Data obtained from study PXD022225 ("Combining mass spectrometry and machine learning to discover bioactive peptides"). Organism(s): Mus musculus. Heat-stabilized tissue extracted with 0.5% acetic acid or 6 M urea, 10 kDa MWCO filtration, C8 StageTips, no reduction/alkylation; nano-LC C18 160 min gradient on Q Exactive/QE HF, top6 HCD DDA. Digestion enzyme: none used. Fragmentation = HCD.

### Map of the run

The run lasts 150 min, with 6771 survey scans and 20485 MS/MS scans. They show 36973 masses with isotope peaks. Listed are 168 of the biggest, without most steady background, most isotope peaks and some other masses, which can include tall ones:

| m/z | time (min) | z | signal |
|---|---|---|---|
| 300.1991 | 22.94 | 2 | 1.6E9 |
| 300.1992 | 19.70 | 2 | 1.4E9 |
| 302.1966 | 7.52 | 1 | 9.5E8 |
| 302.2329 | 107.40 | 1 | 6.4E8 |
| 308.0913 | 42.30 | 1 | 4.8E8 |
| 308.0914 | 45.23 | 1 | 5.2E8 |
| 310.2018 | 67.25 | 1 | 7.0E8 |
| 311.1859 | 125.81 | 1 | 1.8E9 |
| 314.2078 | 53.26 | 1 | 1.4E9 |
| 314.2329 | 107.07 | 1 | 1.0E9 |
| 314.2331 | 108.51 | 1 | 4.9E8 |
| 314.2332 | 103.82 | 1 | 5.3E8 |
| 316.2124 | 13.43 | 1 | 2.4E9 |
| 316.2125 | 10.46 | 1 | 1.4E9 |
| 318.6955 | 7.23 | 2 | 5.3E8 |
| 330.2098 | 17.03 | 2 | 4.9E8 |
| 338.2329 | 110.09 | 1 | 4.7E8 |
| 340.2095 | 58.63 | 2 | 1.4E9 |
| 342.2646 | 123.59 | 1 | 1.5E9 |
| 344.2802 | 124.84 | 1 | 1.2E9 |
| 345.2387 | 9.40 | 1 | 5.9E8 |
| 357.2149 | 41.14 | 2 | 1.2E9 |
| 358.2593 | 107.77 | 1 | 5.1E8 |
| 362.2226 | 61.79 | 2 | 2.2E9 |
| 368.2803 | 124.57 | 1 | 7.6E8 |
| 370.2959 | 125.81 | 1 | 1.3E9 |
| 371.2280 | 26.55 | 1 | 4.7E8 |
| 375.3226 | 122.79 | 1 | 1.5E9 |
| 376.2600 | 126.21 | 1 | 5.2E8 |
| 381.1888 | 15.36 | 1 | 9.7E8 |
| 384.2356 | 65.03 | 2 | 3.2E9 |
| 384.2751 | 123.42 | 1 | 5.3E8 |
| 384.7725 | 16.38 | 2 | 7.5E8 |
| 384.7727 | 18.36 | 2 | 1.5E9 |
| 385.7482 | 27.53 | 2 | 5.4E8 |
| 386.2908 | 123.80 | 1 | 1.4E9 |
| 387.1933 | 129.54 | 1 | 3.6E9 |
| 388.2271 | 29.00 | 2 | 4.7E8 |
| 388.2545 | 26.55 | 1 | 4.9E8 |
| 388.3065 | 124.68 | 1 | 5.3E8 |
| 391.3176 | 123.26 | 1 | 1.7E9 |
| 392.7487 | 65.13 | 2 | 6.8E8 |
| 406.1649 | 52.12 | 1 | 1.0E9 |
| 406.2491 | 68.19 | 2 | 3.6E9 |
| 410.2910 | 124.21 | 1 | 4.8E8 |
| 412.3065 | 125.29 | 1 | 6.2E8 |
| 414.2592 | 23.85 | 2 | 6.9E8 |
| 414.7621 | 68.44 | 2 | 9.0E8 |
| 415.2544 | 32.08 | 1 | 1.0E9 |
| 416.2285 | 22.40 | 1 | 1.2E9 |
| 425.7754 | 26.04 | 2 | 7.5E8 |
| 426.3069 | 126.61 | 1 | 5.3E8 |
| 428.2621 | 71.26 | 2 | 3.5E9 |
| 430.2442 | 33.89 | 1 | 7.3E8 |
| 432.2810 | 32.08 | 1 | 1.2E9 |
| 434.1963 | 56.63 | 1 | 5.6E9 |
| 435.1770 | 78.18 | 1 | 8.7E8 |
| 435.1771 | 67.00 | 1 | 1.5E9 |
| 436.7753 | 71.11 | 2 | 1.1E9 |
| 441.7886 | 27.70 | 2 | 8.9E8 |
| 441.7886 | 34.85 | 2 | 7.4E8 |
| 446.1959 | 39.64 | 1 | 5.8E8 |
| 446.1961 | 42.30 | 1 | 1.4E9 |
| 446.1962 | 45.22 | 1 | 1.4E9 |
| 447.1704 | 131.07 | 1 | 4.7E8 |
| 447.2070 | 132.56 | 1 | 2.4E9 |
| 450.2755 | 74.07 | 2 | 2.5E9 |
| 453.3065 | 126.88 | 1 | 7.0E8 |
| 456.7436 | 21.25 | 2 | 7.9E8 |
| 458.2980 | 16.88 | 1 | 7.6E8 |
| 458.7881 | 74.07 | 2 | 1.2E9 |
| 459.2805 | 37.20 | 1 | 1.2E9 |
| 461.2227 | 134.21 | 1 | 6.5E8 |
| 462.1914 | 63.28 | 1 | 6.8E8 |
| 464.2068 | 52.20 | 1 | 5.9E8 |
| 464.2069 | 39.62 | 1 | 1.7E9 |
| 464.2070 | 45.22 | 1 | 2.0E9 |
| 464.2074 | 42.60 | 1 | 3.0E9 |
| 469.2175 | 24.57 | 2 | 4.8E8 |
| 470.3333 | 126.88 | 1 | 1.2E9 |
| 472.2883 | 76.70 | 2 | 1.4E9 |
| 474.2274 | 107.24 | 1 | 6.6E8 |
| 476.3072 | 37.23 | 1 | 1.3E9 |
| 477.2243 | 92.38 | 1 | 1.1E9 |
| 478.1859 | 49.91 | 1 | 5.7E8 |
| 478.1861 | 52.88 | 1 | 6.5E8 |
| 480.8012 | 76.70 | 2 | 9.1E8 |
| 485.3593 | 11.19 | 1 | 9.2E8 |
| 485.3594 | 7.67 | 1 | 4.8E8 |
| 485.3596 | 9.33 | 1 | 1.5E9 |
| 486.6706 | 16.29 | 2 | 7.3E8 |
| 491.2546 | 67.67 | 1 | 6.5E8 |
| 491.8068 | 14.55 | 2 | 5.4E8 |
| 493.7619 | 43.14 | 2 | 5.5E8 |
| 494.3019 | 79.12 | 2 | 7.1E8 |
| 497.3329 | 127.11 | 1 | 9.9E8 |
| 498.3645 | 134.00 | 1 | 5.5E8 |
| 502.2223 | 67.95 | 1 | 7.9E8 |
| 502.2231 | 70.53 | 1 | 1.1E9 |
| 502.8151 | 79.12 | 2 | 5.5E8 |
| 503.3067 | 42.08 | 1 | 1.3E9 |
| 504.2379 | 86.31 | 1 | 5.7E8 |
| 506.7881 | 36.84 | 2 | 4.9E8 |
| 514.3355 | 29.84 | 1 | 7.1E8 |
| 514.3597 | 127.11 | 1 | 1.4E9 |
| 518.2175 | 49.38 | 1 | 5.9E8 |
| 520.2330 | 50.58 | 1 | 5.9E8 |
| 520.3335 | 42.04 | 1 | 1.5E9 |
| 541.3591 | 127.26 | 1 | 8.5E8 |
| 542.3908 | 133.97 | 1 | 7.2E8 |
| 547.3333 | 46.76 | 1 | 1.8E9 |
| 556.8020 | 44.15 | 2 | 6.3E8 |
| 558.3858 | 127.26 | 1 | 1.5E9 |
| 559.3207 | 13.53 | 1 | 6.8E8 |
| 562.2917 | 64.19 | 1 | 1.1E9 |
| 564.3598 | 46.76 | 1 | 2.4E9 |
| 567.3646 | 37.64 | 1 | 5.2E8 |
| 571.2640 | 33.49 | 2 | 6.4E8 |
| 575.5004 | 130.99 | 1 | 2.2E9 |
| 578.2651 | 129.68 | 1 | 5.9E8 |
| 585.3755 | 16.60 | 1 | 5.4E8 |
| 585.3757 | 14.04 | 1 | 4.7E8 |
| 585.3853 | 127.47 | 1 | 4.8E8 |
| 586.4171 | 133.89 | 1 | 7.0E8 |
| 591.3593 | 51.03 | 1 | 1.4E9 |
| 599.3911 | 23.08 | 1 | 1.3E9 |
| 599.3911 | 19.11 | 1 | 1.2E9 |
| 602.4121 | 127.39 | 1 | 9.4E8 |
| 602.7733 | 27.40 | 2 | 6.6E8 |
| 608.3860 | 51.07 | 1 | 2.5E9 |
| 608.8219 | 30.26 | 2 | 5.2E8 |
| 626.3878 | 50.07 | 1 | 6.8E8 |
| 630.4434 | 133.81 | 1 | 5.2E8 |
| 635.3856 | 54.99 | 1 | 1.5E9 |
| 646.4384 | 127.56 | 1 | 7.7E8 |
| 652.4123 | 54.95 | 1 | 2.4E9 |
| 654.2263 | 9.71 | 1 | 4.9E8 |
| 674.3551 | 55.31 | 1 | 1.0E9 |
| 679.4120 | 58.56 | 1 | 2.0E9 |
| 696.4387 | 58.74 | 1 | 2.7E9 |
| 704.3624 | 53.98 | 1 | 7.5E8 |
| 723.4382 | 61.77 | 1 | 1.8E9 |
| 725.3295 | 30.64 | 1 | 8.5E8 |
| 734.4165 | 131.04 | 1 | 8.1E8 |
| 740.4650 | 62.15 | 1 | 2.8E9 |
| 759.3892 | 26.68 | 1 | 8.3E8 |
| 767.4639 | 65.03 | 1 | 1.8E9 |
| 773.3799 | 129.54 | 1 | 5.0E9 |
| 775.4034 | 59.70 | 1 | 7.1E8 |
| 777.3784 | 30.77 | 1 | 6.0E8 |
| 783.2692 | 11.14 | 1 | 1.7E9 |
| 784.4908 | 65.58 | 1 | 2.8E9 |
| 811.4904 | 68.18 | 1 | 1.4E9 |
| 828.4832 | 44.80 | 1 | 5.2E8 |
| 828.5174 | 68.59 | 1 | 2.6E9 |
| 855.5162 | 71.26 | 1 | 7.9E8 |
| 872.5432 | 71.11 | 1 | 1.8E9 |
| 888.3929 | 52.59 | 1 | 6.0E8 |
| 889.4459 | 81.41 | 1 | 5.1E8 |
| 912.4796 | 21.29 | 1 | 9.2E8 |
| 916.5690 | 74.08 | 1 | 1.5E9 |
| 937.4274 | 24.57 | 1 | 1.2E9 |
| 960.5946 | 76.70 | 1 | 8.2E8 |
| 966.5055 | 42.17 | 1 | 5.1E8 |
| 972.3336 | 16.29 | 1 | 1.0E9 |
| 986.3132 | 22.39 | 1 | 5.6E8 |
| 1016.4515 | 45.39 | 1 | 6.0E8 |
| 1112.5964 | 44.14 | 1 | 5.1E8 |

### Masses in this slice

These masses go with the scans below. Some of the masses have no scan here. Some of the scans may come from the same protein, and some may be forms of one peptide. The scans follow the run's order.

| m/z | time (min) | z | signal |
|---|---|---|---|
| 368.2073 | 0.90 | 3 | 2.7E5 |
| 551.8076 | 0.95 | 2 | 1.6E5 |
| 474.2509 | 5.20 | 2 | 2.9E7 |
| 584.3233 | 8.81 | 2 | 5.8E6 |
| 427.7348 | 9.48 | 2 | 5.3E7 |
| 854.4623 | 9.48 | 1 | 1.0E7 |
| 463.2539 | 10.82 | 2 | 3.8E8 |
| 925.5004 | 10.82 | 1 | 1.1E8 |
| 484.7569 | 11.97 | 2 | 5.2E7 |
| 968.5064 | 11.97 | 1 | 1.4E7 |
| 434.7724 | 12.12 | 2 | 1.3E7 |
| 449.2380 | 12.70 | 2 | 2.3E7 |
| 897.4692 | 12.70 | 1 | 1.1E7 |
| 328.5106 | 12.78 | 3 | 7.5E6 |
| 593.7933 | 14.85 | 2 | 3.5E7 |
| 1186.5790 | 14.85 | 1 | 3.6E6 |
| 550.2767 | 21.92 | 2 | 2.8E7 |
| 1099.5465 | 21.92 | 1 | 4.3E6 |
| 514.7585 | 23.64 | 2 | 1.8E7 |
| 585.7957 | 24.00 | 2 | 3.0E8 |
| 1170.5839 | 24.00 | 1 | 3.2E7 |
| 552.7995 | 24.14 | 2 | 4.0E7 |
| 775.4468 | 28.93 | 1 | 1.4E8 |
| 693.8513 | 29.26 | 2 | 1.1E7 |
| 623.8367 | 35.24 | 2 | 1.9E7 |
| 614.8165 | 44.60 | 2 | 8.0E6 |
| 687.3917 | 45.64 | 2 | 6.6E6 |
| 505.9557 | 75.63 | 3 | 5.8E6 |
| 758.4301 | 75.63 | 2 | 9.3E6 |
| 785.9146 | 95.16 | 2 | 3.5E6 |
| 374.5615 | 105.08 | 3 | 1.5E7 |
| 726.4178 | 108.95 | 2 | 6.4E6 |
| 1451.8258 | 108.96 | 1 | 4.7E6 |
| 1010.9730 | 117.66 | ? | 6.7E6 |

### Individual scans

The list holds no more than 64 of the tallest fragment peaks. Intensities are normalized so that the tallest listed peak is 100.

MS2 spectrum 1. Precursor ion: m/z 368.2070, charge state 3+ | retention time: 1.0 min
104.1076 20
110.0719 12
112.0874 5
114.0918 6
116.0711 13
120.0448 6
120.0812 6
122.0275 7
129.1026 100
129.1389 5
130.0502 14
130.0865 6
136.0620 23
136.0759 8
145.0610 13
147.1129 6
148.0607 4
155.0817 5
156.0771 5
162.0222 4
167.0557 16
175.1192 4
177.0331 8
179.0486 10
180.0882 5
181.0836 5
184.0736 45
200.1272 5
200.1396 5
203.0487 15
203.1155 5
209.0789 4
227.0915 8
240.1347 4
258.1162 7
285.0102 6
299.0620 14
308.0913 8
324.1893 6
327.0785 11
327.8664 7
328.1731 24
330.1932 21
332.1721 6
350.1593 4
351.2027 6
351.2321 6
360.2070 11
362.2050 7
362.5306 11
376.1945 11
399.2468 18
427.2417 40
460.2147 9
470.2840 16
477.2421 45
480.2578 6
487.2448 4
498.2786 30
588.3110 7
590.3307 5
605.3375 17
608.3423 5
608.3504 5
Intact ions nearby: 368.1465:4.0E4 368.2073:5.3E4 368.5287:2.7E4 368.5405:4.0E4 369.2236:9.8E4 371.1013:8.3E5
Annotation:
mz,ion
376.1945,y3 +SRN
477.2421,y4 +T
605.3375,y5 +K
328.1731,b3 +RGN
427.2417,b4 +V
498.2786,b5 +A
180.0882,y3-NH3++
460.2147,y4-NH3
588.3110,y5-NH3
156.0771,b3-NH3++
399.2468,a4
470.2840,a5
362.2050,prec-H2O+++
362.5306,prec-NH3+++
112.0874,imm R-NH3
Candidates:
* RGNVAKTSRN (prob. 0.99)

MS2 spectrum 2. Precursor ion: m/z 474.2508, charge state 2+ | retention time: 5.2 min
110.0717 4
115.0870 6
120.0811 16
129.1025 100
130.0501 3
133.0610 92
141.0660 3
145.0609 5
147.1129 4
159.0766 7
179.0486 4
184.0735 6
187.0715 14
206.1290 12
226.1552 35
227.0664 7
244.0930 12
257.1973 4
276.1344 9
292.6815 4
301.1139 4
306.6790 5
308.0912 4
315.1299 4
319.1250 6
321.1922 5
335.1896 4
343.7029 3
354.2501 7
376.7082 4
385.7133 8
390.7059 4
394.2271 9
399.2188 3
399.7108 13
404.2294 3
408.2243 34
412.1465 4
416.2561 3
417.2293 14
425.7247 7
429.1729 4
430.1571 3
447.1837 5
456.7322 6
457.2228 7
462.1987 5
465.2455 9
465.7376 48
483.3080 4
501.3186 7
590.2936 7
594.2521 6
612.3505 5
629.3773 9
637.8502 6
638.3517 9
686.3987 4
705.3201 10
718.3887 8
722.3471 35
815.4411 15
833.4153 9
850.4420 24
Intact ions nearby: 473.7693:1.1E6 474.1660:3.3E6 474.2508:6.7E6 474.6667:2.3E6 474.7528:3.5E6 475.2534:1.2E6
Annotation:
mz,ion
133.0610,y1 +N
319.1250,y3 +GE
447.1837,y4 +Q
594.2521,y5 +F
722.3471,y6 +K
850.4420,y7 +K
425.7247,y7++
226.1552,b2 +PK
354.2501,b3 +K
501.3186,b4 +F
629.3773,b5 +Q
686.3987,b6 +G
343.7029,b6++
815.4411,b7 +E
408.2243,b7++
244.0930,y2-H2O
301.1139,y3-H2O
429.1729,y4-H2O
430.1571,y4-NH3
705.3201,y6-NH3
833.4153,y7-NH3
483.3080,b4-H2O
612.3505,b5-NH3
306.6790,b5-NH3++
335.1896,b6-NH3++
399.2188,b7-H2O++
399.7108,b7-NH3++
465.2455,prec-H2O++
465.7376,prec-NH3++
159.0766,int(GE-CO)
187.0715,int(GE)
257.1973,int(KK)
276.1344,int(FQ)
315.1299,int(QGE)
404.2294,int(KFQ)
462.1987,int(FQGE)
120.0811,imm F
Candidates:
* PKKFQGEN (prob. 0.99)

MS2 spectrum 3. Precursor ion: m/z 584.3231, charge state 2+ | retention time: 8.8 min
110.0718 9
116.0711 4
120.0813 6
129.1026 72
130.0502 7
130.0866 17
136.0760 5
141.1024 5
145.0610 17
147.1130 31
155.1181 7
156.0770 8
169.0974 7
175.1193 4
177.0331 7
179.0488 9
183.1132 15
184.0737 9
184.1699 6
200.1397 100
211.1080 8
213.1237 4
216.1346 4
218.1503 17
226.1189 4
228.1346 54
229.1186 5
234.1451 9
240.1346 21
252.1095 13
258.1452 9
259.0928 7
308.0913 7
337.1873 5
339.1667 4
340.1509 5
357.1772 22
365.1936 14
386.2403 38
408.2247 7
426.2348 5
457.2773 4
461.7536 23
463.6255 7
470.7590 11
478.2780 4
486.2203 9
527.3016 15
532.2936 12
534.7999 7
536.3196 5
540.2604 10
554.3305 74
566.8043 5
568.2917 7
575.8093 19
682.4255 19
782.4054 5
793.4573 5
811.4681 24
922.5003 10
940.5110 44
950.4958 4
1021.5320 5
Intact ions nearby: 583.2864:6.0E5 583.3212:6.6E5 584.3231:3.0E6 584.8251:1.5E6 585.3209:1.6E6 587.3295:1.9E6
Annotation:
mz,ion
147.1130,y1 +K
218.1503,y2 +A
386.2403,y4 +PA
457.2773,y5 +A
554.3305,y6 +P
682.4255,y7 +K
811.4681,y8 +E
940.5110,y9 +E
470.7590,y9++
527.3016,y10++ +L
228.1346,b2 +NL
357.1772,b3 +E
486.2203,b4 +E
782.4054,b7 +KPA
950.4958,b9 +PA
1021.5320,b10 +A
129.1026,y1-H2O
130.0866,y1-NH3
793.4573,y8-H2O
922.5003,y9-H2O
461.7536,y9-H2O++
211.1080,b2-NH3
339.1667,b3-H2O
340.1509,b3-NH3
200.1397,a2
575.8093,prec-NH3++
141.1024,int(PA-CO)
169.0974,int(PA)
240.1346,int(APA)
258.1452,int(EK)
259.0928,int(EE)
337.1873,int(PAPA)
408.2247,int(PAPAA)
426.2348,int(EKPA)
Candidates:
* NLEEKPAPAAK (prob. 0.99)

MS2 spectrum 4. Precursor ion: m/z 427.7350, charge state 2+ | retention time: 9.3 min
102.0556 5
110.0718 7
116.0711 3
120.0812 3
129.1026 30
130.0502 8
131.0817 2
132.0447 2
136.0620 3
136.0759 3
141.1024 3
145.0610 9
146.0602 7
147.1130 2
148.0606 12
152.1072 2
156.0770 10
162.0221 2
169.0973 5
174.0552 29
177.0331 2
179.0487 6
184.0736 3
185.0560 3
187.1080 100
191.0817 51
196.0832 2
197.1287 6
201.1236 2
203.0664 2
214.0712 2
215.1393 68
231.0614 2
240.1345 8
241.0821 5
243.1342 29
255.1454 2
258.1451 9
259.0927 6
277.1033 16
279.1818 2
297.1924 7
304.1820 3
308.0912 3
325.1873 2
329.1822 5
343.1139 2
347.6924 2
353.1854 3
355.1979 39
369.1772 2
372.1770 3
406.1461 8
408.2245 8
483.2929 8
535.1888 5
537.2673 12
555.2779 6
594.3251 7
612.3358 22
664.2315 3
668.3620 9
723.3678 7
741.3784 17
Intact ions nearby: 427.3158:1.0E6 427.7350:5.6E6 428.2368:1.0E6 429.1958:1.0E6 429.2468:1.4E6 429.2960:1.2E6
Annotation:
mz,ion
187.1080,y2 +PA
258.1451,y3 +A
355.1979,y4 +P
483.2929,y5 +K
612.3358,y6 +E
741.3784,y7 +E
243.1342,b2 +LE
372.1770,b3 +E
668.3620,b6 +KPA
169.0973,y2-H2O
240.1345,y3-H2O
594.3251,y6-H2O
723.3678,y7-H2O
215.1393,a2
241.0821,int(EE-H2O)
259.0927,int(EE)
297.1924,int(KPA)
102.0556,imm E
Candidates:
* LEEKPAPA (prob. 0.99)

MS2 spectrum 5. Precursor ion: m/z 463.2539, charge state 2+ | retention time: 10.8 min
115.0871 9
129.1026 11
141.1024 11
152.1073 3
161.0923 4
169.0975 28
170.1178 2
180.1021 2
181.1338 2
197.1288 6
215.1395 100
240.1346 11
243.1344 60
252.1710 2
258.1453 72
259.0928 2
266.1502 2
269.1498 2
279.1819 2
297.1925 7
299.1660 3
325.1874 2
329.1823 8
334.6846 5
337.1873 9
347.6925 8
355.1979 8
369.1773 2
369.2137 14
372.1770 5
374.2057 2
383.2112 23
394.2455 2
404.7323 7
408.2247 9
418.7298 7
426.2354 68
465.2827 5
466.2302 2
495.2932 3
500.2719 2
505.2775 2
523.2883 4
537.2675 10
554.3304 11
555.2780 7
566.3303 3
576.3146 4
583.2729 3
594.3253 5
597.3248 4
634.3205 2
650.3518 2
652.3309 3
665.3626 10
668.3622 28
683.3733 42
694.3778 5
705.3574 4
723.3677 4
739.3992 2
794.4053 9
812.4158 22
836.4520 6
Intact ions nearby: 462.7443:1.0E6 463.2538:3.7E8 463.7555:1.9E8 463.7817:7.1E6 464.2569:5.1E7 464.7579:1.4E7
Relative to scan 4, the neutral mass is about 71.04 Da heavier. Shared peaks include that scan's b2, b3 and b6. Shifted by that mass: scan 4's y2 to 258.1453 (y3 here), y3 to 329.1823 (y4 here), y4 to 426.2354 (y5 here), y5 to 554.3304 (y6 here), y6 to 683.3733 (y7 here).
Annotation:
mz,ion
161.0923,y2 +AA
258.1453,y3 +P
329.1823,y4 +A
426.2354,y5 +P
554.3304,y6 +K
683.3733,y7 +E
812.4158,y8 +E
243.1344,b2 +LE
372.1770,b3 +E
500.2719,b4 +K
597.3248,b5 +P
299.1660,b5++
668.3622,b6 +A
334.6846,b6++
383.2112,b7++ +P
836.4520,b8 +A
418.7298,b8++
240.1346,y3-H2O
665.3626,y7-H2O
794.4053,y8-H2O
650.3518,b6-H2O
374.2057,b7-H2O++
215.1395,a2
141.1024,int(PA-CO)
169.0975,int(PA)
259.0928,int(EE)
266.1502,int(PAP)
297.1925,int(KPA)
337.1873,int(PAPA)
355.1979,int(EKP)
394.2455,int(KPAP)
Candidates:
* LEEKPAPAA (prob. 0.99)

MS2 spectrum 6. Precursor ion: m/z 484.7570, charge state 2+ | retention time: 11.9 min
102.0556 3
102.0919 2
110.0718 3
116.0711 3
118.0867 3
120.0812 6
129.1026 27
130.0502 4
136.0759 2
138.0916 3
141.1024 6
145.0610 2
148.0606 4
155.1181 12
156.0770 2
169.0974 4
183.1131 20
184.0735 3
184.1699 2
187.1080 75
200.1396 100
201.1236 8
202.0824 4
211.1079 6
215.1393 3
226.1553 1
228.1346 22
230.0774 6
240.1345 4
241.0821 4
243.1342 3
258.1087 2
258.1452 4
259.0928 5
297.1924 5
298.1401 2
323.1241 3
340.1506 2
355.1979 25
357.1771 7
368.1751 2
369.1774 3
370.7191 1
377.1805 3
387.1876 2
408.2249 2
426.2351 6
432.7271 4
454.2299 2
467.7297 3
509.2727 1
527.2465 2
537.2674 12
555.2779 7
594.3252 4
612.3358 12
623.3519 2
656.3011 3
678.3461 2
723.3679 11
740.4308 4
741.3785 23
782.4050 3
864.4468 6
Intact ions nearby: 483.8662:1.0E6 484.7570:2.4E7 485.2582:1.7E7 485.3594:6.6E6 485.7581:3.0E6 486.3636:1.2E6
Compared with scan 4, this peptide measures about 114.04 Da heavier. The peaks in common include that scan's y2, y3, y4, y6 and y7. Moved by the same mass: scan 4's b2 to 357.1771 (b3 here), b6 to 782.4050 (b7 here).
Annotation:
mz,ion
187.1080,y2 +PA
258.1452,y3 +A
355.1979,y4 +P
612.3358,y6 +EK
741.3785,y7 +E
228.1346,b2 +NL
357.1771,b3 +E
782.4050,b7
169.0974,y2-H2O
240.1345,y3-H2O
594.3252,y6-H2O
723.3679,y7-H2O
211.1079,b2-NH3
340.1506,b3-NH3
200.1396,a2
215.1393,int(LE-CO)
226.1553,int(KP)
241.0821,int(EE-H2O)
243.1342,int(LE)
259.0928,int(EE)
297.1924,int(KPA)
369.1774,int(EEK-H2O)
387.1876,int(EEK)
426.2351,int(EKPA)
102.0556,imm E
Candidates:
* NLEEKPAPA (prob. 0.99)

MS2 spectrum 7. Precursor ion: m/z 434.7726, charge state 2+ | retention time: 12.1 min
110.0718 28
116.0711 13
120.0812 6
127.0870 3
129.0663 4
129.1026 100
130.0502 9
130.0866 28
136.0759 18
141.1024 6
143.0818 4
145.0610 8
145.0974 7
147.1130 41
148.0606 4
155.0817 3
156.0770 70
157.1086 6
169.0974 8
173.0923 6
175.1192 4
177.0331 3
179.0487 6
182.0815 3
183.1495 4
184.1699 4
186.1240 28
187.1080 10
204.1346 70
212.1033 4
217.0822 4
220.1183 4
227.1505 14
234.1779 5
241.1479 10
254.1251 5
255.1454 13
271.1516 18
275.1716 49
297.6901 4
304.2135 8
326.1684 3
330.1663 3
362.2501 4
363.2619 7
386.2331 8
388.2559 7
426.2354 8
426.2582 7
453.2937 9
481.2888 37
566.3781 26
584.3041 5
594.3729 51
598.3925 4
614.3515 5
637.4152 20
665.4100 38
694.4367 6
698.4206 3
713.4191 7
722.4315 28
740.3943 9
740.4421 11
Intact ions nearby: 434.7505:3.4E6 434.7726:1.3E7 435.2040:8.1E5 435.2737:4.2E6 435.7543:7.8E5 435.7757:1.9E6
Annotation:
mz,ion
147.1130,y1 +K
204.1346,y2 +G
275.1716,y3 +A
388.2559,y4 +I
598.3925,y6 +PL
271.1516,b2 +RN
481.2888,b4 +PL
241.1479,b4++
594.3729,b5 +I
297.6901,b5++
665.4100,b6 +A
722.4315,b7 +G
129.1026,y1-H2O
130.0866,y1-NH3
186.1240,y2-H2O
187.1080,y2-NH3
254.1251,b2-NH3
453.2937,a4
566.3781,a5
637.4152,a6
694.4367,a7
426.2582,prec-NH3++
129.0663,int(AG)
212.1033,int(NP)
Candidates:
* RNPLIAGK (prob. 0.99)

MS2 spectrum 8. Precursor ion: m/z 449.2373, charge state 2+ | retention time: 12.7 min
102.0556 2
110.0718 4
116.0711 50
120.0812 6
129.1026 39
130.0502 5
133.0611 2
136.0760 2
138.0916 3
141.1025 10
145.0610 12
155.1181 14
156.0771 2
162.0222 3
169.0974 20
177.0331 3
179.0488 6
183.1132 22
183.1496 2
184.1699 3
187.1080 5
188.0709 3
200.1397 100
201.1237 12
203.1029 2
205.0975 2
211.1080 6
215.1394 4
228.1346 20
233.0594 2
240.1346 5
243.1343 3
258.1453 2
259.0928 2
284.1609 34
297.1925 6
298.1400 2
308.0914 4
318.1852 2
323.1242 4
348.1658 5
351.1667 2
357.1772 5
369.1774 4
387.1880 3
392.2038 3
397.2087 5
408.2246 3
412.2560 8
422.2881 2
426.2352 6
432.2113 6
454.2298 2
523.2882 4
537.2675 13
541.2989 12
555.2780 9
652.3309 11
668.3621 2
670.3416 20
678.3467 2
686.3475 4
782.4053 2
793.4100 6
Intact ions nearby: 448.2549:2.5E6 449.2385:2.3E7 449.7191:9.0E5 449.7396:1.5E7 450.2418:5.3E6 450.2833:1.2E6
Against scan 6, this peptide measures about 71.04 Da lighter. Recurring here: scan 6's b2, b3 and b7. Moved by the same mass: that scan's y2 to 116.0711 (y1 here), y3 to 187.1080 (y2 here), y4 to 284.1609 (y3 here), y6 to 541.2989 (y5 here), y7 to 670.3416 (y6 here).
Annotation:
mz,ion
116.0711,y1 +P
187.1080,y2 +A
284.1609,y3 +P
412.2560,y4 +K
541.2989,y5 +E
670.3416,y6 +E
228.1346,b2 +NL
357.1772,b3 +E
782.4053,b7
169.0974,y2-H2O
523.2882,y5-H2O
652.3309,y6-H2O
211.1080,b2-NH3
200.1397,a2
215.1394,int(LE-CO)
240.1346,int(EK-H2O)
243.1343,int(LE)
258.1453,int(EK)
259.0928,int(EE)
297.1925,int(KPA)
369.1774,int(EEK-H2O)
387.1880,int(EEK)
426.2352,int(EKPA)
102.0556,imm E
Candidates:
* NLEEKPAP (prob. 0.99)

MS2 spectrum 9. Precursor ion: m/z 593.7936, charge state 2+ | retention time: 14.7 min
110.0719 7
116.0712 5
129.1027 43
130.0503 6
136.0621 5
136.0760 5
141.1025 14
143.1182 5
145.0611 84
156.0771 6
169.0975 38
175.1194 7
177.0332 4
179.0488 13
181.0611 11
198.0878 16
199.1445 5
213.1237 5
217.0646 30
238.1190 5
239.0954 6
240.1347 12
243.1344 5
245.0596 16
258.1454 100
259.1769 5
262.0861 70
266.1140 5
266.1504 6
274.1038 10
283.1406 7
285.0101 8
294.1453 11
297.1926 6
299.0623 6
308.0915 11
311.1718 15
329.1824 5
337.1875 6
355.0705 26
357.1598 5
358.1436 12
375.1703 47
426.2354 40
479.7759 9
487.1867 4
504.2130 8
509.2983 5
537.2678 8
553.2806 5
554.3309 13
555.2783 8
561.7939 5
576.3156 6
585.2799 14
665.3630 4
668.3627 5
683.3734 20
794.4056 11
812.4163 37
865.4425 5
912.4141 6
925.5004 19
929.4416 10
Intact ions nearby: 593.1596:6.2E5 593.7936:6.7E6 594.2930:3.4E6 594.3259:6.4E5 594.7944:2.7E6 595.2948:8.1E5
Compared with scan 5, the neutral mass is about 261.08 Da heavier. Shared peaks include that scan's y3, y4, y5, y6, y7 and y8. Moved by the same mass: that scan's b2 to 504.2130 (b4 here), b6 to 929.4416 (b8 here).
Annotation:
mz,ion
258.1454,y3 +PAA
329.1824,y4 +A
426.2354,y5 +P
554.3309,y6 +K
683.3734,y7 +E
812.4163,y8 +E
925.5004,y9 +L
262.0861,b2 +M(ox)N
375.1703,b3 +L
504.2130,b4 +E
929.4416,b8
240.1347,y3-H2O
311.1718,y4-H2O
665.3630,y7-H2O
794.4056,y8-H2O
198.0878,b2-CH4SO
245.0596,b2-NH3
357.1598,b3-H2O
358.1436,b3-NH3
487.1867,b4-NH3
865.4425,b8-CH4SO
912.4141,b8-NH3
561.7939,prec-CH4SO++
585.2799,prec-NH3++
141.1025,int(PA-CO)
169.0975,int(PA)
243.1344,int(LE)
266.1504,int(PAP)
297.1926,int(KPA)
337.1875,int(PAPA)
Candidates:
* M(ox)NLEEKPAPAA (prob. 0.99)

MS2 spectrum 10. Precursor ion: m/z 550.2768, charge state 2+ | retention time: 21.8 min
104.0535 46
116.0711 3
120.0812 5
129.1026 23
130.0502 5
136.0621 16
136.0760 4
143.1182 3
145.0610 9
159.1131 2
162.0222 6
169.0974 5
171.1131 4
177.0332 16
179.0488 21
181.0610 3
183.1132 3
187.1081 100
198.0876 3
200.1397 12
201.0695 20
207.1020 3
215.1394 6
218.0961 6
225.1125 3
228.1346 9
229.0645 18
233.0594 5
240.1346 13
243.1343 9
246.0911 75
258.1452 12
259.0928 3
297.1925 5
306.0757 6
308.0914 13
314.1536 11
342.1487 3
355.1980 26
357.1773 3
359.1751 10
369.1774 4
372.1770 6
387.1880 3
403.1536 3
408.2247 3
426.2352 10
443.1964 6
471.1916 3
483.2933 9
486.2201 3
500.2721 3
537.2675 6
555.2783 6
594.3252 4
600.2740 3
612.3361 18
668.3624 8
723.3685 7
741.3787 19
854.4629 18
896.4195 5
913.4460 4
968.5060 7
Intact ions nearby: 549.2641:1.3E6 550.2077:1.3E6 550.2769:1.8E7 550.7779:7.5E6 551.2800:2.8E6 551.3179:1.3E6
Against scan 6, the neutral mass is about 131.04 Da heavier. Shared peaks include scan 6's y2, y3, y4, y6 and y7. Moved by the same mass: scan 6's b2 to 359.1751 (b3 here), b7 to 913.4460 (b8 here).
Annotation:
mz,ion
187.1081,y2 +PA
258.1452,y3 +A
355.1980,y4 +P
483.2933,y5 +K
612.3361,y6 +E
741.3787,y7 +E
854.4629,y8 +L
968.5060,y9 +N
246.0911,b2 +MN
359.1751,b3 +L
913.4460,b8
169.0974,y2-H2O
240.1346,y3-H2O
594.3252,y6-H2O
723.3685,y7-H2O
229.0645,b2-NH3
342.1487,b3-NH3
471.1916,b4-NH3
896.4195,b8-NH3
218.0961,a2
200.1397,int(NL-CO)
215.1394,int(LE-CO)
228.1346,int(NL)
243.1343,int(LE)
259.0928,int(EE)
297.1925,int(KPA)
357.1773,int(NLE)
369.1774,int(EEK-H2O)
372.1770,int(LEE)
387.1880,int(EEK)
426.2352,int(EKPA)
486.2201,int(NLEE)
500.2721,int(LEEK)
104.0535,imm M
Candidates:
* MNLEEKPAPA (prob. 0.99)

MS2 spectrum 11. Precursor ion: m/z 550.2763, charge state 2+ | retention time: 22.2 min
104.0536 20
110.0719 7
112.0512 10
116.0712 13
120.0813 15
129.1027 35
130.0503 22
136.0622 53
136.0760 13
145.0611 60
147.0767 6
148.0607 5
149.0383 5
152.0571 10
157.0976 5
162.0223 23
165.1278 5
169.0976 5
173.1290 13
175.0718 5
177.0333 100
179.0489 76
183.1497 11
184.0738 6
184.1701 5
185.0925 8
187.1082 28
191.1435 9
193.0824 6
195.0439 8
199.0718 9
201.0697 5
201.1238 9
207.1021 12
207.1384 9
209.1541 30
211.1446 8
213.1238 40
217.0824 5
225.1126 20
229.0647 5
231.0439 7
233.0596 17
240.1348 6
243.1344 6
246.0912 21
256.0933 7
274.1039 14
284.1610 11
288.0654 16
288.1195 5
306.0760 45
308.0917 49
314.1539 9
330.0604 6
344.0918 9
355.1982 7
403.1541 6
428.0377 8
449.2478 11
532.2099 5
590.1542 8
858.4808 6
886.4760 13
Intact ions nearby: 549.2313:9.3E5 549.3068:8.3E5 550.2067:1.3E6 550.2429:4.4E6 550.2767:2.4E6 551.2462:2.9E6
Same precursor as scan 10 and at about the same time. The peaks in common include scan 10's b2, y2 and y4.
Annotation:
mz,ion
187.1082,y2 +PA
355.1982,y4 +PA
246.0912,b2 +MN
169.0976,y2-H2O
240.1348,y3-H2O
229.0647,b2-NH3
104.0536,imm M
Candidates:
* MNLEEKPAPA (prob. 0.90)

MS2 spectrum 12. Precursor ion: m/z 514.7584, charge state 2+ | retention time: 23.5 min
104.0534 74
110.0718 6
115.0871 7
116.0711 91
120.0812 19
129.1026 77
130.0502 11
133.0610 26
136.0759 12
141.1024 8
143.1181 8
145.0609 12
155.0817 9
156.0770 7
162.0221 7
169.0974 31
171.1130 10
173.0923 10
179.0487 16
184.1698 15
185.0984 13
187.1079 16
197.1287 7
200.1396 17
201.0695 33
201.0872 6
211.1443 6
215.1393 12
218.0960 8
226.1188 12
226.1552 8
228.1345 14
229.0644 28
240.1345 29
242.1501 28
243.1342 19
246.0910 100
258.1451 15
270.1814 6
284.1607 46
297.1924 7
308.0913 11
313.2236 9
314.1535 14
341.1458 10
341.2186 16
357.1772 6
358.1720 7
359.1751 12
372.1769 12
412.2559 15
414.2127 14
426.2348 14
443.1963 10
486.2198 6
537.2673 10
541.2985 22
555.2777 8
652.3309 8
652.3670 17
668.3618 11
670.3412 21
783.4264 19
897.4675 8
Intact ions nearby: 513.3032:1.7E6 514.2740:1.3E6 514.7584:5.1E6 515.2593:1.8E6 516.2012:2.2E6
Against scan 11, this peptide measures about 71.04 Da lighter. Recurring here: that scan's b2. Moved by the same mass: scan 11's y2 to 116.0711 (y1 here), y4 to 284.1607 (y3 here).
Annotation:
mz,ion
116.0711,y1 +P
187.1079,y2 +A
284.1607,y3 +P
412.2559,y4 +K
541.2985,y5 +E
670.3412,y6 +E
783.4264,y7 +L
897.4675,y8 +N
246.0910,b2 +MN
359.1751,b3 +L
169.0974,y2-H2O
652.3309,y6-H2O
229.0644,b2-NH3
218.0960,a2
200.1396,int(NL-CO)
215.1393,int(LE-CO)
226.1552,int(KP)
228.1345,int(NL)
240.1345,int(EK-H2O)
243.1342,int(LE)
258.1451,int(EK)
297.1924,int(KPA)
357.1772,int(NLE)
372.1769,int(LEE)
426.2348,int(EKPA)
486.2198,int(NLEE)
104.0534,imm M
Candidates:
* MNLEEKPAP (prob. 0.99)

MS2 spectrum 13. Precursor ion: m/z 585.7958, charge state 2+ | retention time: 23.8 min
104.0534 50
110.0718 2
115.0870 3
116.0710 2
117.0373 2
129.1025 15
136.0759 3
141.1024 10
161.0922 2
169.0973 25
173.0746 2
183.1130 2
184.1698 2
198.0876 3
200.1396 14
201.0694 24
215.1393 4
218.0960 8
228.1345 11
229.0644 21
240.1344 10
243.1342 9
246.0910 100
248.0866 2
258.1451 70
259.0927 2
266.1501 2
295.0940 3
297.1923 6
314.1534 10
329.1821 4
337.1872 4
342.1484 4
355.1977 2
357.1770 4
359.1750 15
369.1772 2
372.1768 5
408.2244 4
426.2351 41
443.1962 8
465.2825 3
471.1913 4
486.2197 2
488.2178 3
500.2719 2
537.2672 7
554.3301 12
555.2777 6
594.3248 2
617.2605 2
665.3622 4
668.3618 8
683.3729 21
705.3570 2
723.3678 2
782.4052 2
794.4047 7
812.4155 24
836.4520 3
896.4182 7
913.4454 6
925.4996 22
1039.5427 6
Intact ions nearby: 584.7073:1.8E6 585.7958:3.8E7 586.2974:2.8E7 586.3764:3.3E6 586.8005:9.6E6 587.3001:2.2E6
Relative to scan 9, this peptide measures about 16.00 Da lighter. The peaks in common include that scan's y3, y4, y5, y6, y7, y8 and y9. Shifted by that mass: that scan's b2 to 246.0910, b3 to 359.1750, b4 to 488.2178, b8 to 913.4454.
Annotation:
mz,ion
161.0922,y2 +AA
258.1451,y3 +P
329.1821,y4 +A
426.2351,y5 +P
554.3301,y6 +K
683.3729,y7 +E
812.4155,y8 +E
925.4996,y9 +L
1039.5427,y10 +N
246.0910,b2 +MN
359.1750,b3 +L
488.2178,b4 +E
617.2605,b5 +E
913.4454,b8 +KPA
240.1344,y3-H2O
665.3622,y7-H2O
794.4047,y8-H2O
229.0644,b2-NH3
342.1484,b3-NH3
471.1913,b4-NH3
896.4182,b8-NH3
218.0960,a2
141.1024,int(PA-CO)
169.0973,int(PA)
200.1396,int(NL-CO)
215.1393,int(LE-CO)
228.1345,int(NL)
243.1342,int(LE)
259.0927,int(EE)
266.1501,int(PAP)
297.1923,int(KPA)
337.1872,int(PAPA)
355.1977,int(EKP)
357.1770,int(NLE)
372.1768,int(LEE)
486.2197,int(NLEE)
500.2719,int(LEEK)
104.0534,imm M
Candidates:
* MNLEEKPAPAA (prob. 0.99)

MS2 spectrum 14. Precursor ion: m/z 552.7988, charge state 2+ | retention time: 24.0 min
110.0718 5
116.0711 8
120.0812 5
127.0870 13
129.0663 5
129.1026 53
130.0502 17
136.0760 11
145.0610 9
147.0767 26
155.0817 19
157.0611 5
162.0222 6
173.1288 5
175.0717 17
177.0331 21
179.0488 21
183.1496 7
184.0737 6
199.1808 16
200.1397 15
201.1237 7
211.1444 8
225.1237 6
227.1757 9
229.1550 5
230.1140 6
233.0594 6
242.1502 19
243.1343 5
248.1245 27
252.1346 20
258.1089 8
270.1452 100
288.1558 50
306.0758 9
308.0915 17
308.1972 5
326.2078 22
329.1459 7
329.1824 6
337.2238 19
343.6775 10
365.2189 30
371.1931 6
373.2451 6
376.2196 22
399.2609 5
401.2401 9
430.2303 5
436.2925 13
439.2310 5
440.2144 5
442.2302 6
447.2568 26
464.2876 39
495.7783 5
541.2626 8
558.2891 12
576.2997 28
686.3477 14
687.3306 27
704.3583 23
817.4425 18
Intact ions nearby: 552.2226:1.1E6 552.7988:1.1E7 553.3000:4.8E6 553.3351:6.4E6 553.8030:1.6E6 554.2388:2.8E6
Annotation:
mz,ion
147.0767,y1 +Q
248.1245,y2 +T
376.2196,y3 +K
447.2568,y4 +A
576.2997,y5 +E
704.3583,y6 +Q
817.4425,y7 +L
175.0717,b2 +SS
288.1558,b3 +L
401.2401,b4 +L
129.0663,y1-H2O
130.0502,y1-NH3
230.1140,y2-H2O
430.2303,y4-NH3
558.2891,y5-H2O
686.3477,y6-H2O
687.3306,y6-NH3
343.6775,y6-H2O++
157.0611,b2-H2O
270.1452,b3-H2O
373.2451,a4
173.1288,int(SL-CO)
199.1808,int(LL-CO)
200.1397,int(AK)
201.1237,int(SL)
227.1757,int(LL)
242.1502,int(LQ)
258.1089,int(QE)
329.1459,int(QEA)
329.1824,int(EAK)
371.1931,int(LQE)
442.2302,int(LQEA)
Candidates:
* SSLLQEAKTQ (prob. 0.99)

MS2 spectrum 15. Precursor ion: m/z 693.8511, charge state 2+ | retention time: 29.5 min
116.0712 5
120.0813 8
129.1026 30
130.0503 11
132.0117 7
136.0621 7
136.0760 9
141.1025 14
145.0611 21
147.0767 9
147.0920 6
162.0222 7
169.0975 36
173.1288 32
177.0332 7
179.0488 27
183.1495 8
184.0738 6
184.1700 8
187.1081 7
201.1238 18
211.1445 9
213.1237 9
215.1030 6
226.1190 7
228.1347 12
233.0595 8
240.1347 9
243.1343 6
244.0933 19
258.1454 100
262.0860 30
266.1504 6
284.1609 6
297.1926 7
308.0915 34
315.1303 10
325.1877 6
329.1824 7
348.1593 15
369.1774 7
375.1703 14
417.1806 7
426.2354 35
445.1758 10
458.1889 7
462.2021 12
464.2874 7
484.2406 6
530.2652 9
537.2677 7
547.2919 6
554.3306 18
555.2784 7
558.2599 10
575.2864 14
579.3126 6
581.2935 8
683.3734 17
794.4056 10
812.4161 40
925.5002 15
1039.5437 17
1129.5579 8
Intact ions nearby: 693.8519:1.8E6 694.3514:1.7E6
Against scan 9, the neutral mass is about 200.12 Da heavier. The peaks in common include scan 9's y3, y4, y5, y6, y7, y8 and y9. Shifted by that mass: that scan's b2 to 462.2021 (b4 here), b3 to 575.2864 (b5 here), b8 to 1129.5579 (b10 here).
Annotation:
mz,ion
258.1454,y3 +PAA
329.1824,y4 +A
426.2354,y5 +P
554.3306,y6 +K
683.3734,y7 +E
812.4161,y8 +E
925.5002,y9 +L
1039.5437,y10 +N
201.1238,b2 +SL
348.1593,b3 +M(ox)
462.2021,b4 +N
575.2864,b5 +L
1129.5579,b10
240.1347,y3-H2O
794.4056,y8-H2O
284.1609,b3-CH4SO
445.1758,b4-NH3
558.2599,b5-NH3
173.1288,a2
547.2919,a5
141.1025,int(PA-CO)
169.0975,int(PA)
228.1347,int(NL)
243.1343,int(LE)
262.0860,int(M(ox)N)
266.1504,int(PAP)
297.1926,int(KPA)
375.1703,int(LM(ox)N)
484.2406,int(EEKP)
Candidates:
* SLM(ox)NLEEKPAPAA (prob. 0.99)

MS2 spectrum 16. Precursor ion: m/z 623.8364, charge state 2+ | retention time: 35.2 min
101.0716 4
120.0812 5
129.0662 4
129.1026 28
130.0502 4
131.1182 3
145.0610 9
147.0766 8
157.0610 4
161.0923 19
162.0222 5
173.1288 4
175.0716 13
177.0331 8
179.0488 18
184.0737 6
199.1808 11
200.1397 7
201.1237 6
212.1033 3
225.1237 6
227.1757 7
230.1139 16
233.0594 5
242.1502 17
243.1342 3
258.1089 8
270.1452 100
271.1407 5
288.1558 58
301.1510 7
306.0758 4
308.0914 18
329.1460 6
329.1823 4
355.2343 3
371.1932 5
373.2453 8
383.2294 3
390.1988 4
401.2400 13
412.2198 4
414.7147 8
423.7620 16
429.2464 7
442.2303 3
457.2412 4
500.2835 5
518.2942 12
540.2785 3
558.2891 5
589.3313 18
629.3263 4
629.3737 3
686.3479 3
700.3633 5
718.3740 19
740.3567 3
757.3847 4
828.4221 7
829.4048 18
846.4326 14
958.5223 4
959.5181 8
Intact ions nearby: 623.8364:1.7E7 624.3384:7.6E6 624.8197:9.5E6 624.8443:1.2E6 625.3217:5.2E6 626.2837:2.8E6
Compared with scan 14, the neutral mass is about 142.08 Da heavier. Shared peaks include scan 14's b2, b3 and b4. Moved by the same mass: that scan's y2 to 390.1988 (y4 here), y3 to 518.2942 (y5 here), y4 to 589.3313 (y6 here), y5 to 718.3740 (y7 here), y6 to 846.4326 (y8 here).
Annotation:
mz,ion
161.0923,y2 +AA
390.1988,y4 +TQ
518.2942,y5 +K
589.3313,y6 +A
718.3740,y7 +E
846.4326,y8 +Q
959.5181,y9 +L
175.0716,b2 +SS
288.1558,b3 +L
401.2400,b4 +L
958.5223,b9
271.1407,y3-H2O
500.2835,y5-H2O
700.3633,y7-H2O
828.4221,y8-H2O
829.4048,y8-NH3
414.7147,y8-H2O++
157.0610,b2-H2O
270.1452,b3-H2O
383.2294,b4-H2O
147.0766,a2
373.2453,a4
173.1288,int(SL-CO)
199.1808,int(LL-CO)
200.1397,int(AK)
201.1237,int(SL)
212.1033,int(TQ-H2O)
227.1757,int(LL)
230.1139,int(TQ)
242.1502,int(LQ)
258.1089,int(QE)
301.1510,int(TQA)
329.1460,int(QEA)
329.1823,int(EAK)
355.2343,int(LLQ)
371.1932,int(LQE)
429.2464,int(AKTQ)
442.2303,int(LQEA)
457.2412,int(QEAK)
101.0716,imm Q
Candidates:
* SSLLQEAKTQAA (prob. 0.99)

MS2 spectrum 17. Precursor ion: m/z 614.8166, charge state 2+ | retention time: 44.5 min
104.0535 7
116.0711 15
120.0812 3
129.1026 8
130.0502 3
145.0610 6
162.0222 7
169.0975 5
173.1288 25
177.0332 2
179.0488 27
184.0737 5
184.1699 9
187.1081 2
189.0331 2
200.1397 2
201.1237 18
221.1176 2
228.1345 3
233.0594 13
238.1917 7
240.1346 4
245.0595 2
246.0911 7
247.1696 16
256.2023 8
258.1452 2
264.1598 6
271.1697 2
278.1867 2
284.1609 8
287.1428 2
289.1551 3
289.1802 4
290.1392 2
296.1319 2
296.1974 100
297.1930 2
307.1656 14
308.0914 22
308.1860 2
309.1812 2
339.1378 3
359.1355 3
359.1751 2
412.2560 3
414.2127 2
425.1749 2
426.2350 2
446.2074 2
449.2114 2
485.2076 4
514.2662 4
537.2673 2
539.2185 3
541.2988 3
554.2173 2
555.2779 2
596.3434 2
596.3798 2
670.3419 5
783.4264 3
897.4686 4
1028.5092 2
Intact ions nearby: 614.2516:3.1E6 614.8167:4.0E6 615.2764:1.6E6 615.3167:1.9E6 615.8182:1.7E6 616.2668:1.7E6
Against scan 12, the neutral mass is about 200.12 Da heavier. The peaks in common include scan 12's y1, y2, y3, y4, y5, y6, y7 and y8. Moved by the same mass: scan 12's b2 to 446.2074 (b4 here).
Annotation:
mz,ion
116.0711,y1 +P
187.1081,y2 +A
284.1609,y3 +P
412.2560,y4 +K
541.2988,y5 +E
670.3419,y6 +E
783.4264,y7 +L
897.4686,y8 +N
1028.5092,y9 +M
201.1237,b2 +SL
446.2074,b4 +MN
169.0975,y2-H2O
173.1288,a2
297.1930,int(KPA)
359.1751,int(LMN)
426.2350,int(EKPA)
104.0535,imm M
Candidates:
* SLMNLEEKPAP (prob. 0.99)

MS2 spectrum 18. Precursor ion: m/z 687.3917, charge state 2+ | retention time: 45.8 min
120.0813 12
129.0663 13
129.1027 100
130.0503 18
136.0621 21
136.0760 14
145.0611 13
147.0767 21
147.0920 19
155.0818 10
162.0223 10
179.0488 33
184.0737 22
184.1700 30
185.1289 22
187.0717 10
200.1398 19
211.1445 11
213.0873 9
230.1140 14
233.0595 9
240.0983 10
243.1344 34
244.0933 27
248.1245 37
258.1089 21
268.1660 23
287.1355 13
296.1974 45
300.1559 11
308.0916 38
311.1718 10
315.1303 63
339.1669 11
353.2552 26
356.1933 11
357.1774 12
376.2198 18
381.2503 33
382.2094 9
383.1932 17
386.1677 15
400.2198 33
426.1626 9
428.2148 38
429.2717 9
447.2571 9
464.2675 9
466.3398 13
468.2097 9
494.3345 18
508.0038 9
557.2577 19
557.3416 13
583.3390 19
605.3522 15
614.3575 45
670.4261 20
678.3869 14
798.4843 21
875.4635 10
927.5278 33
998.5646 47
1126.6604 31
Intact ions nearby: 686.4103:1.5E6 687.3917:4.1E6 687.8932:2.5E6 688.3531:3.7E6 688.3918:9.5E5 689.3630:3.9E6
Against scan 14, this peptide measures about 269.19 Da heavier. Recurring here: that scan's y1, y2, y3 and y4. Moved by the same mass: scan 14's b3 to 557.3416 (b5 here), b4 to 670.4261 (b6 here).
Annotation:
mz,ion
147.0767,y1 +Q
248.1245,y2 +T
376.2198,y3 +K
447.2571,y4 +A
557.3416,b5
670.4261,b6 +L
798.4843,b7 +Q
927.5278,b8 +E
464.2675,b8++
998.5646,b9 +A
1126.6604,b10 +K
614.3575,b11++ +T
129.0663,y1-H2O
130.0503,y1-NH3
230.1140,y2-H2O
400.2198,y7-H2O++
605.3522,b11-H2O++
678.3869,prec-H2O++
Candidates:
* RISSLLQEAKTQ (prob. 0.99)

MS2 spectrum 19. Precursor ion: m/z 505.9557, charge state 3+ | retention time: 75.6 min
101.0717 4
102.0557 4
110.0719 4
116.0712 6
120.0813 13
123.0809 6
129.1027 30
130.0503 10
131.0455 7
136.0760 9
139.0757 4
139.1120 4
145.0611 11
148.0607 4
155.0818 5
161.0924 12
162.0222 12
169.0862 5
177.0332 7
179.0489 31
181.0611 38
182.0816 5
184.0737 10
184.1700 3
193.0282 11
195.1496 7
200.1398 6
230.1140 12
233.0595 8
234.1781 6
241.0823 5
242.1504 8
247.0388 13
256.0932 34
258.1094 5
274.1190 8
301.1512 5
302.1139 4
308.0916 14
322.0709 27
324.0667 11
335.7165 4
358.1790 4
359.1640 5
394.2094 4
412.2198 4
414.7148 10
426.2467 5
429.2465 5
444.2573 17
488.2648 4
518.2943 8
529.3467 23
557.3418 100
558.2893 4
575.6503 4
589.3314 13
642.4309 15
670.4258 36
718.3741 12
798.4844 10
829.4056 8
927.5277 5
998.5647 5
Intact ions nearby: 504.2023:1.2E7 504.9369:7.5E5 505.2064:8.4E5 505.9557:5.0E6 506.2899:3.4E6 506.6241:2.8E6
Against scan 18, the neutral mass is about 142.08 Da heavier. Recurring here: scan 18's b5, b6, b7, b8 and b9. Shifted by that mass: scan 18's y3 to 518.2943 (y5 here), y4 to 589.3314 (y6 here).
Annotation:
mz,ion
161.0924,y2 +AA
518.2943,y5 +KTQ
589.3314,y6 +A
718.3741,y7 +E
444.2573,b4
557.3418,b5 +L
670.4258,b6 +L
335.7165,b6++
798.4844,b7 +Q
927.5277,b8 +E
998.5647,b9 +A
829.4056,y8-NH3
414.7148,y8-H2O++
426.2467,b4-H2O
529.3467,a5
642.4309,a6
301.1512,int(TQA)
429.2465,int(AKTQ)
101.0717,imm Q
102.0557,imm E
Candidates:
* RISSLLQEAKTQAA (prob. 0.99)

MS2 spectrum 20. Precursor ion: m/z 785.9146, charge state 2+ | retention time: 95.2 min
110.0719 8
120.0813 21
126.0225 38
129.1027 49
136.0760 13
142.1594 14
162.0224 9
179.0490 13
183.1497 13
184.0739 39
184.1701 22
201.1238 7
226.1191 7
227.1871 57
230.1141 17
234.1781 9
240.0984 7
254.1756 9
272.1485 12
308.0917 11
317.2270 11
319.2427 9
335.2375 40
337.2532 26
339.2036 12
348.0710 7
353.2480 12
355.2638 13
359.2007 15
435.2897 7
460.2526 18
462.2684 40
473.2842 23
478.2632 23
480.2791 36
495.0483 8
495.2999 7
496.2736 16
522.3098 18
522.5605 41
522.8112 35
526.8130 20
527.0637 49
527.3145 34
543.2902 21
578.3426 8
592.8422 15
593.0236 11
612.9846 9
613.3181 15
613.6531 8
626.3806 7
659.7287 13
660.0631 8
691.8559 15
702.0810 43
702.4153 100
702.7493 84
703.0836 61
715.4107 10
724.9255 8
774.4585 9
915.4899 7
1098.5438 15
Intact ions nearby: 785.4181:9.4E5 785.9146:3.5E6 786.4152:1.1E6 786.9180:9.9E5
Annotation:
mz,ion
473.2842,y4
715.4107,y6 +LE
915.4899,y8 +AE
592.8422,y10++ +LR
1098.5438,b10
691.8559,b12++ +QR
240.0984,b3-H2O
230.1141,a3
Candidates:
* (ac)-AGSELRAELEQRLG (prob. 0.90)

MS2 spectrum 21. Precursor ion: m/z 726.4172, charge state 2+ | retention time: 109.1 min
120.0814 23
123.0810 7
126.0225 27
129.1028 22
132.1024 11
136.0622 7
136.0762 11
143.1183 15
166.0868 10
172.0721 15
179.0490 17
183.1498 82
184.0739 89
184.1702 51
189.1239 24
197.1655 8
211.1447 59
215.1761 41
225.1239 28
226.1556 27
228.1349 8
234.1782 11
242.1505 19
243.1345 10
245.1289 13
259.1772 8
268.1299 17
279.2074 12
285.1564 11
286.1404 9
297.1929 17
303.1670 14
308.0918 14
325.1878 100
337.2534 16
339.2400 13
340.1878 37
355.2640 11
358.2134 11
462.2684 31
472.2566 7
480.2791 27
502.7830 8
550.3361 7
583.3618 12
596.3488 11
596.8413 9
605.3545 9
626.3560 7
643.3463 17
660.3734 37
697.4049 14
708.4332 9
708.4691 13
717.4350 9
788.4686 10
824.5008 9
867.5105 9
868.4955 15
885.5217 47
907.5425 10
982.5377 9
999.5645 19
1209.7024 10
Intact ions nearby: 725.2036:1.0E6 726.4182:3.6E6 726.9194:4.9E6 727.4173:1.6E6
Annotation:
mz,ion
132.1024,y1 +L
189.1239,y2 +G
303.1670,y3 +N
660.3734,y6 +PFL
788.4686,y7 +K
885.5217,y8 +P
999.5645,y9 +N
1209.7024,y11 +PL
605.3545,y11++
243.1345,b2 +(ac)-SL
340.1878,b3 +P
285.1564,y3-H2O
286.1404,y3-NH3
643.3463,y6-NH3
868.4955,y8-NH3
982.5377,y9-NH3
596.8413,y11-NH3++
225.1239,b2-H2O
325.1878,int(PLN)
358.2134,int(PFL)
472.2566,int(PFLN)
550.3361,int(PLNPK)
583.3618,int(PKPFL)
697.4049,int(PKPFLN)
120.0814,imm F
Candidates:
* (ac)-SLPLNPKPFLNGL (prob. 0.99)

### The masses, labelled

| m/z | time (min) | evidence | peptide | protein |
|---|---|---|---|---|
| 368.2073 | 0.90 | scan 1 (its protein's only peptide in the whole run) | RGNVAKTSRN | Serp1 (rests on one peptide) |
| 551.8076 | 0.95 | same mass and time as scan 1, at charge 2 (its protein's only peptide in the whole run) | RGNVAKTSRN | Serp1 (rests on one peptide) |
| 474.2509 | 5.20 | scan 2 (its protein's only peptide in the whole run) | PKKFQGEN | Ccdc124 (rests on one peptide) |
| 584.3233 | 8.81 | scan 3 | NLEEKPAPAAK | Apoa2 |
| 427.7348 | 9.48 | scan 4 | LEEKPAPA | Apoa2 |
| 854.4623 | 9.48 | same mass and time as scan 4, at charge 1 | LEEKPAPA | Apoa2 |
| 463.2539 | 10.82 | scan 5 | LEEKPAPAA | Apoa2 |
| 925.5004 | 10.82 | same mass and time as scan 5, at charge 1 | LEEKPAPAA | Apoa2 |
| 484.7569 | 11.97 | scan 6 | NLEEKPAPA | Apoa2 |
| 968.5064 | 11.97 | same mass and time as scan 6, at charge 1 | NLEEKPAPA | Apoa2 |
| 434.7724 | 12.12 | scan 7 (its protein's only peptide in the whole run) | RNPLIAGK | Snrpd2 (rests on one peptide) |
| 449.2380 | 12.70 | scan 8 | NLEEKPAP | Apoa2 |
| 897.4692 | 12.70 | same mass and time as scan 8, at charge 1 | NLEEKPAP | Apoa2 |
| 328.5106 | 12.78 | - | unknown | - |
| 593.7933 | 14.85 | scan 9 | M(ox)NLEEKPAPAA | Apoa2 |
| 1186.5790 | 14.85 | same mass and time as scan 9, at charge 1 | M(ox)NLEEKPAPAA | Apoa2 |
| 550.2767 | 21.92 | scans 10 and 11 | MNLEEKPAPA | Apoa2 |
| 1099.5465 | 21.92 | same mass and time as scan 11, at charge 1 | MNLEEKPAPA | Apoa2 |
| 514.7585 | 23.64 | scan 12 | MNLEEKPAP | Apoa2 |
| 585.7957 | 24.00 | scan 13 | MNLEEKPAPAA | Apoa2 |
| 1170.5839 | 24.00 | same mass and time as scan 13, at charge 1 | MNLEEKPAPAA | Apoa2 |
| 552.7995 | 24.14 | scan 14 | SSLLQEAKTQ | Ftcd |
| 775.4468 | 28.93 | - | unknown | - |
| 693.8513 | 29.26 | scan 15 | SLM(ox)NLEEKPAPAA | Apoa2 |
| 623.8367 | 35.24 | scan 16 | SSLLQEAKTQAA | Ftcd |
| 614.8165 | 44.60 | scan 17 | SLMNLEEKPAP | Apoa2 |
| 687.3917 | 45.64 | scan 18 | RISSLLQEAKTQ | Ftcd |
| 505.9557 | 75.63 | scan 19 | RISSLLQEAKTQAA | Ftcd |
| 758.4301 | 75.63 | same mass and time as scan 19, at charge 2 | RISSLLQEAKTQAA | Ftcd |
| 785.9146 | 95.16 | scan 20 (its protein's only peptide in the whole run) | (ac)-AGSELRAELEQRLG | Prorsd1 (rests on one peptide) |
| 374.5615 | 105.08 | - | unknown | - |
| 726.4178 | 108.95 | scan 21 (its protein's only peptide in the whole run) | (ac)-SLPLNPKPFLNGL | Snrpf (rests on one peptide) |
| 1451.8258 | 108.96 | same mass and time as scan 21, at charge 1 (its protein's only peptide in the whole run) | (ac)-SLPLNPKPFLNGL | Snrpf (rests on one peptide) |
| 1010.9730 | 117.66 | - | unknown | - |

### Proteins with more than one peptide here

- Scans 3, 4, 5, 6, 8, 9, 10, 11, 12, 13, 15 and 17: 10 peptides of Apolipoprotein A-II (Apoa2, P09813). These scans cover residues 89-102 of its 102 residues.
- Scans 14, 16, 18 and 19: 4 peptides of Formimidoyltransferase-cyclodeaminase (Ftcd, Q91XD4). These scans cover residues 517-530 of its 541 residues.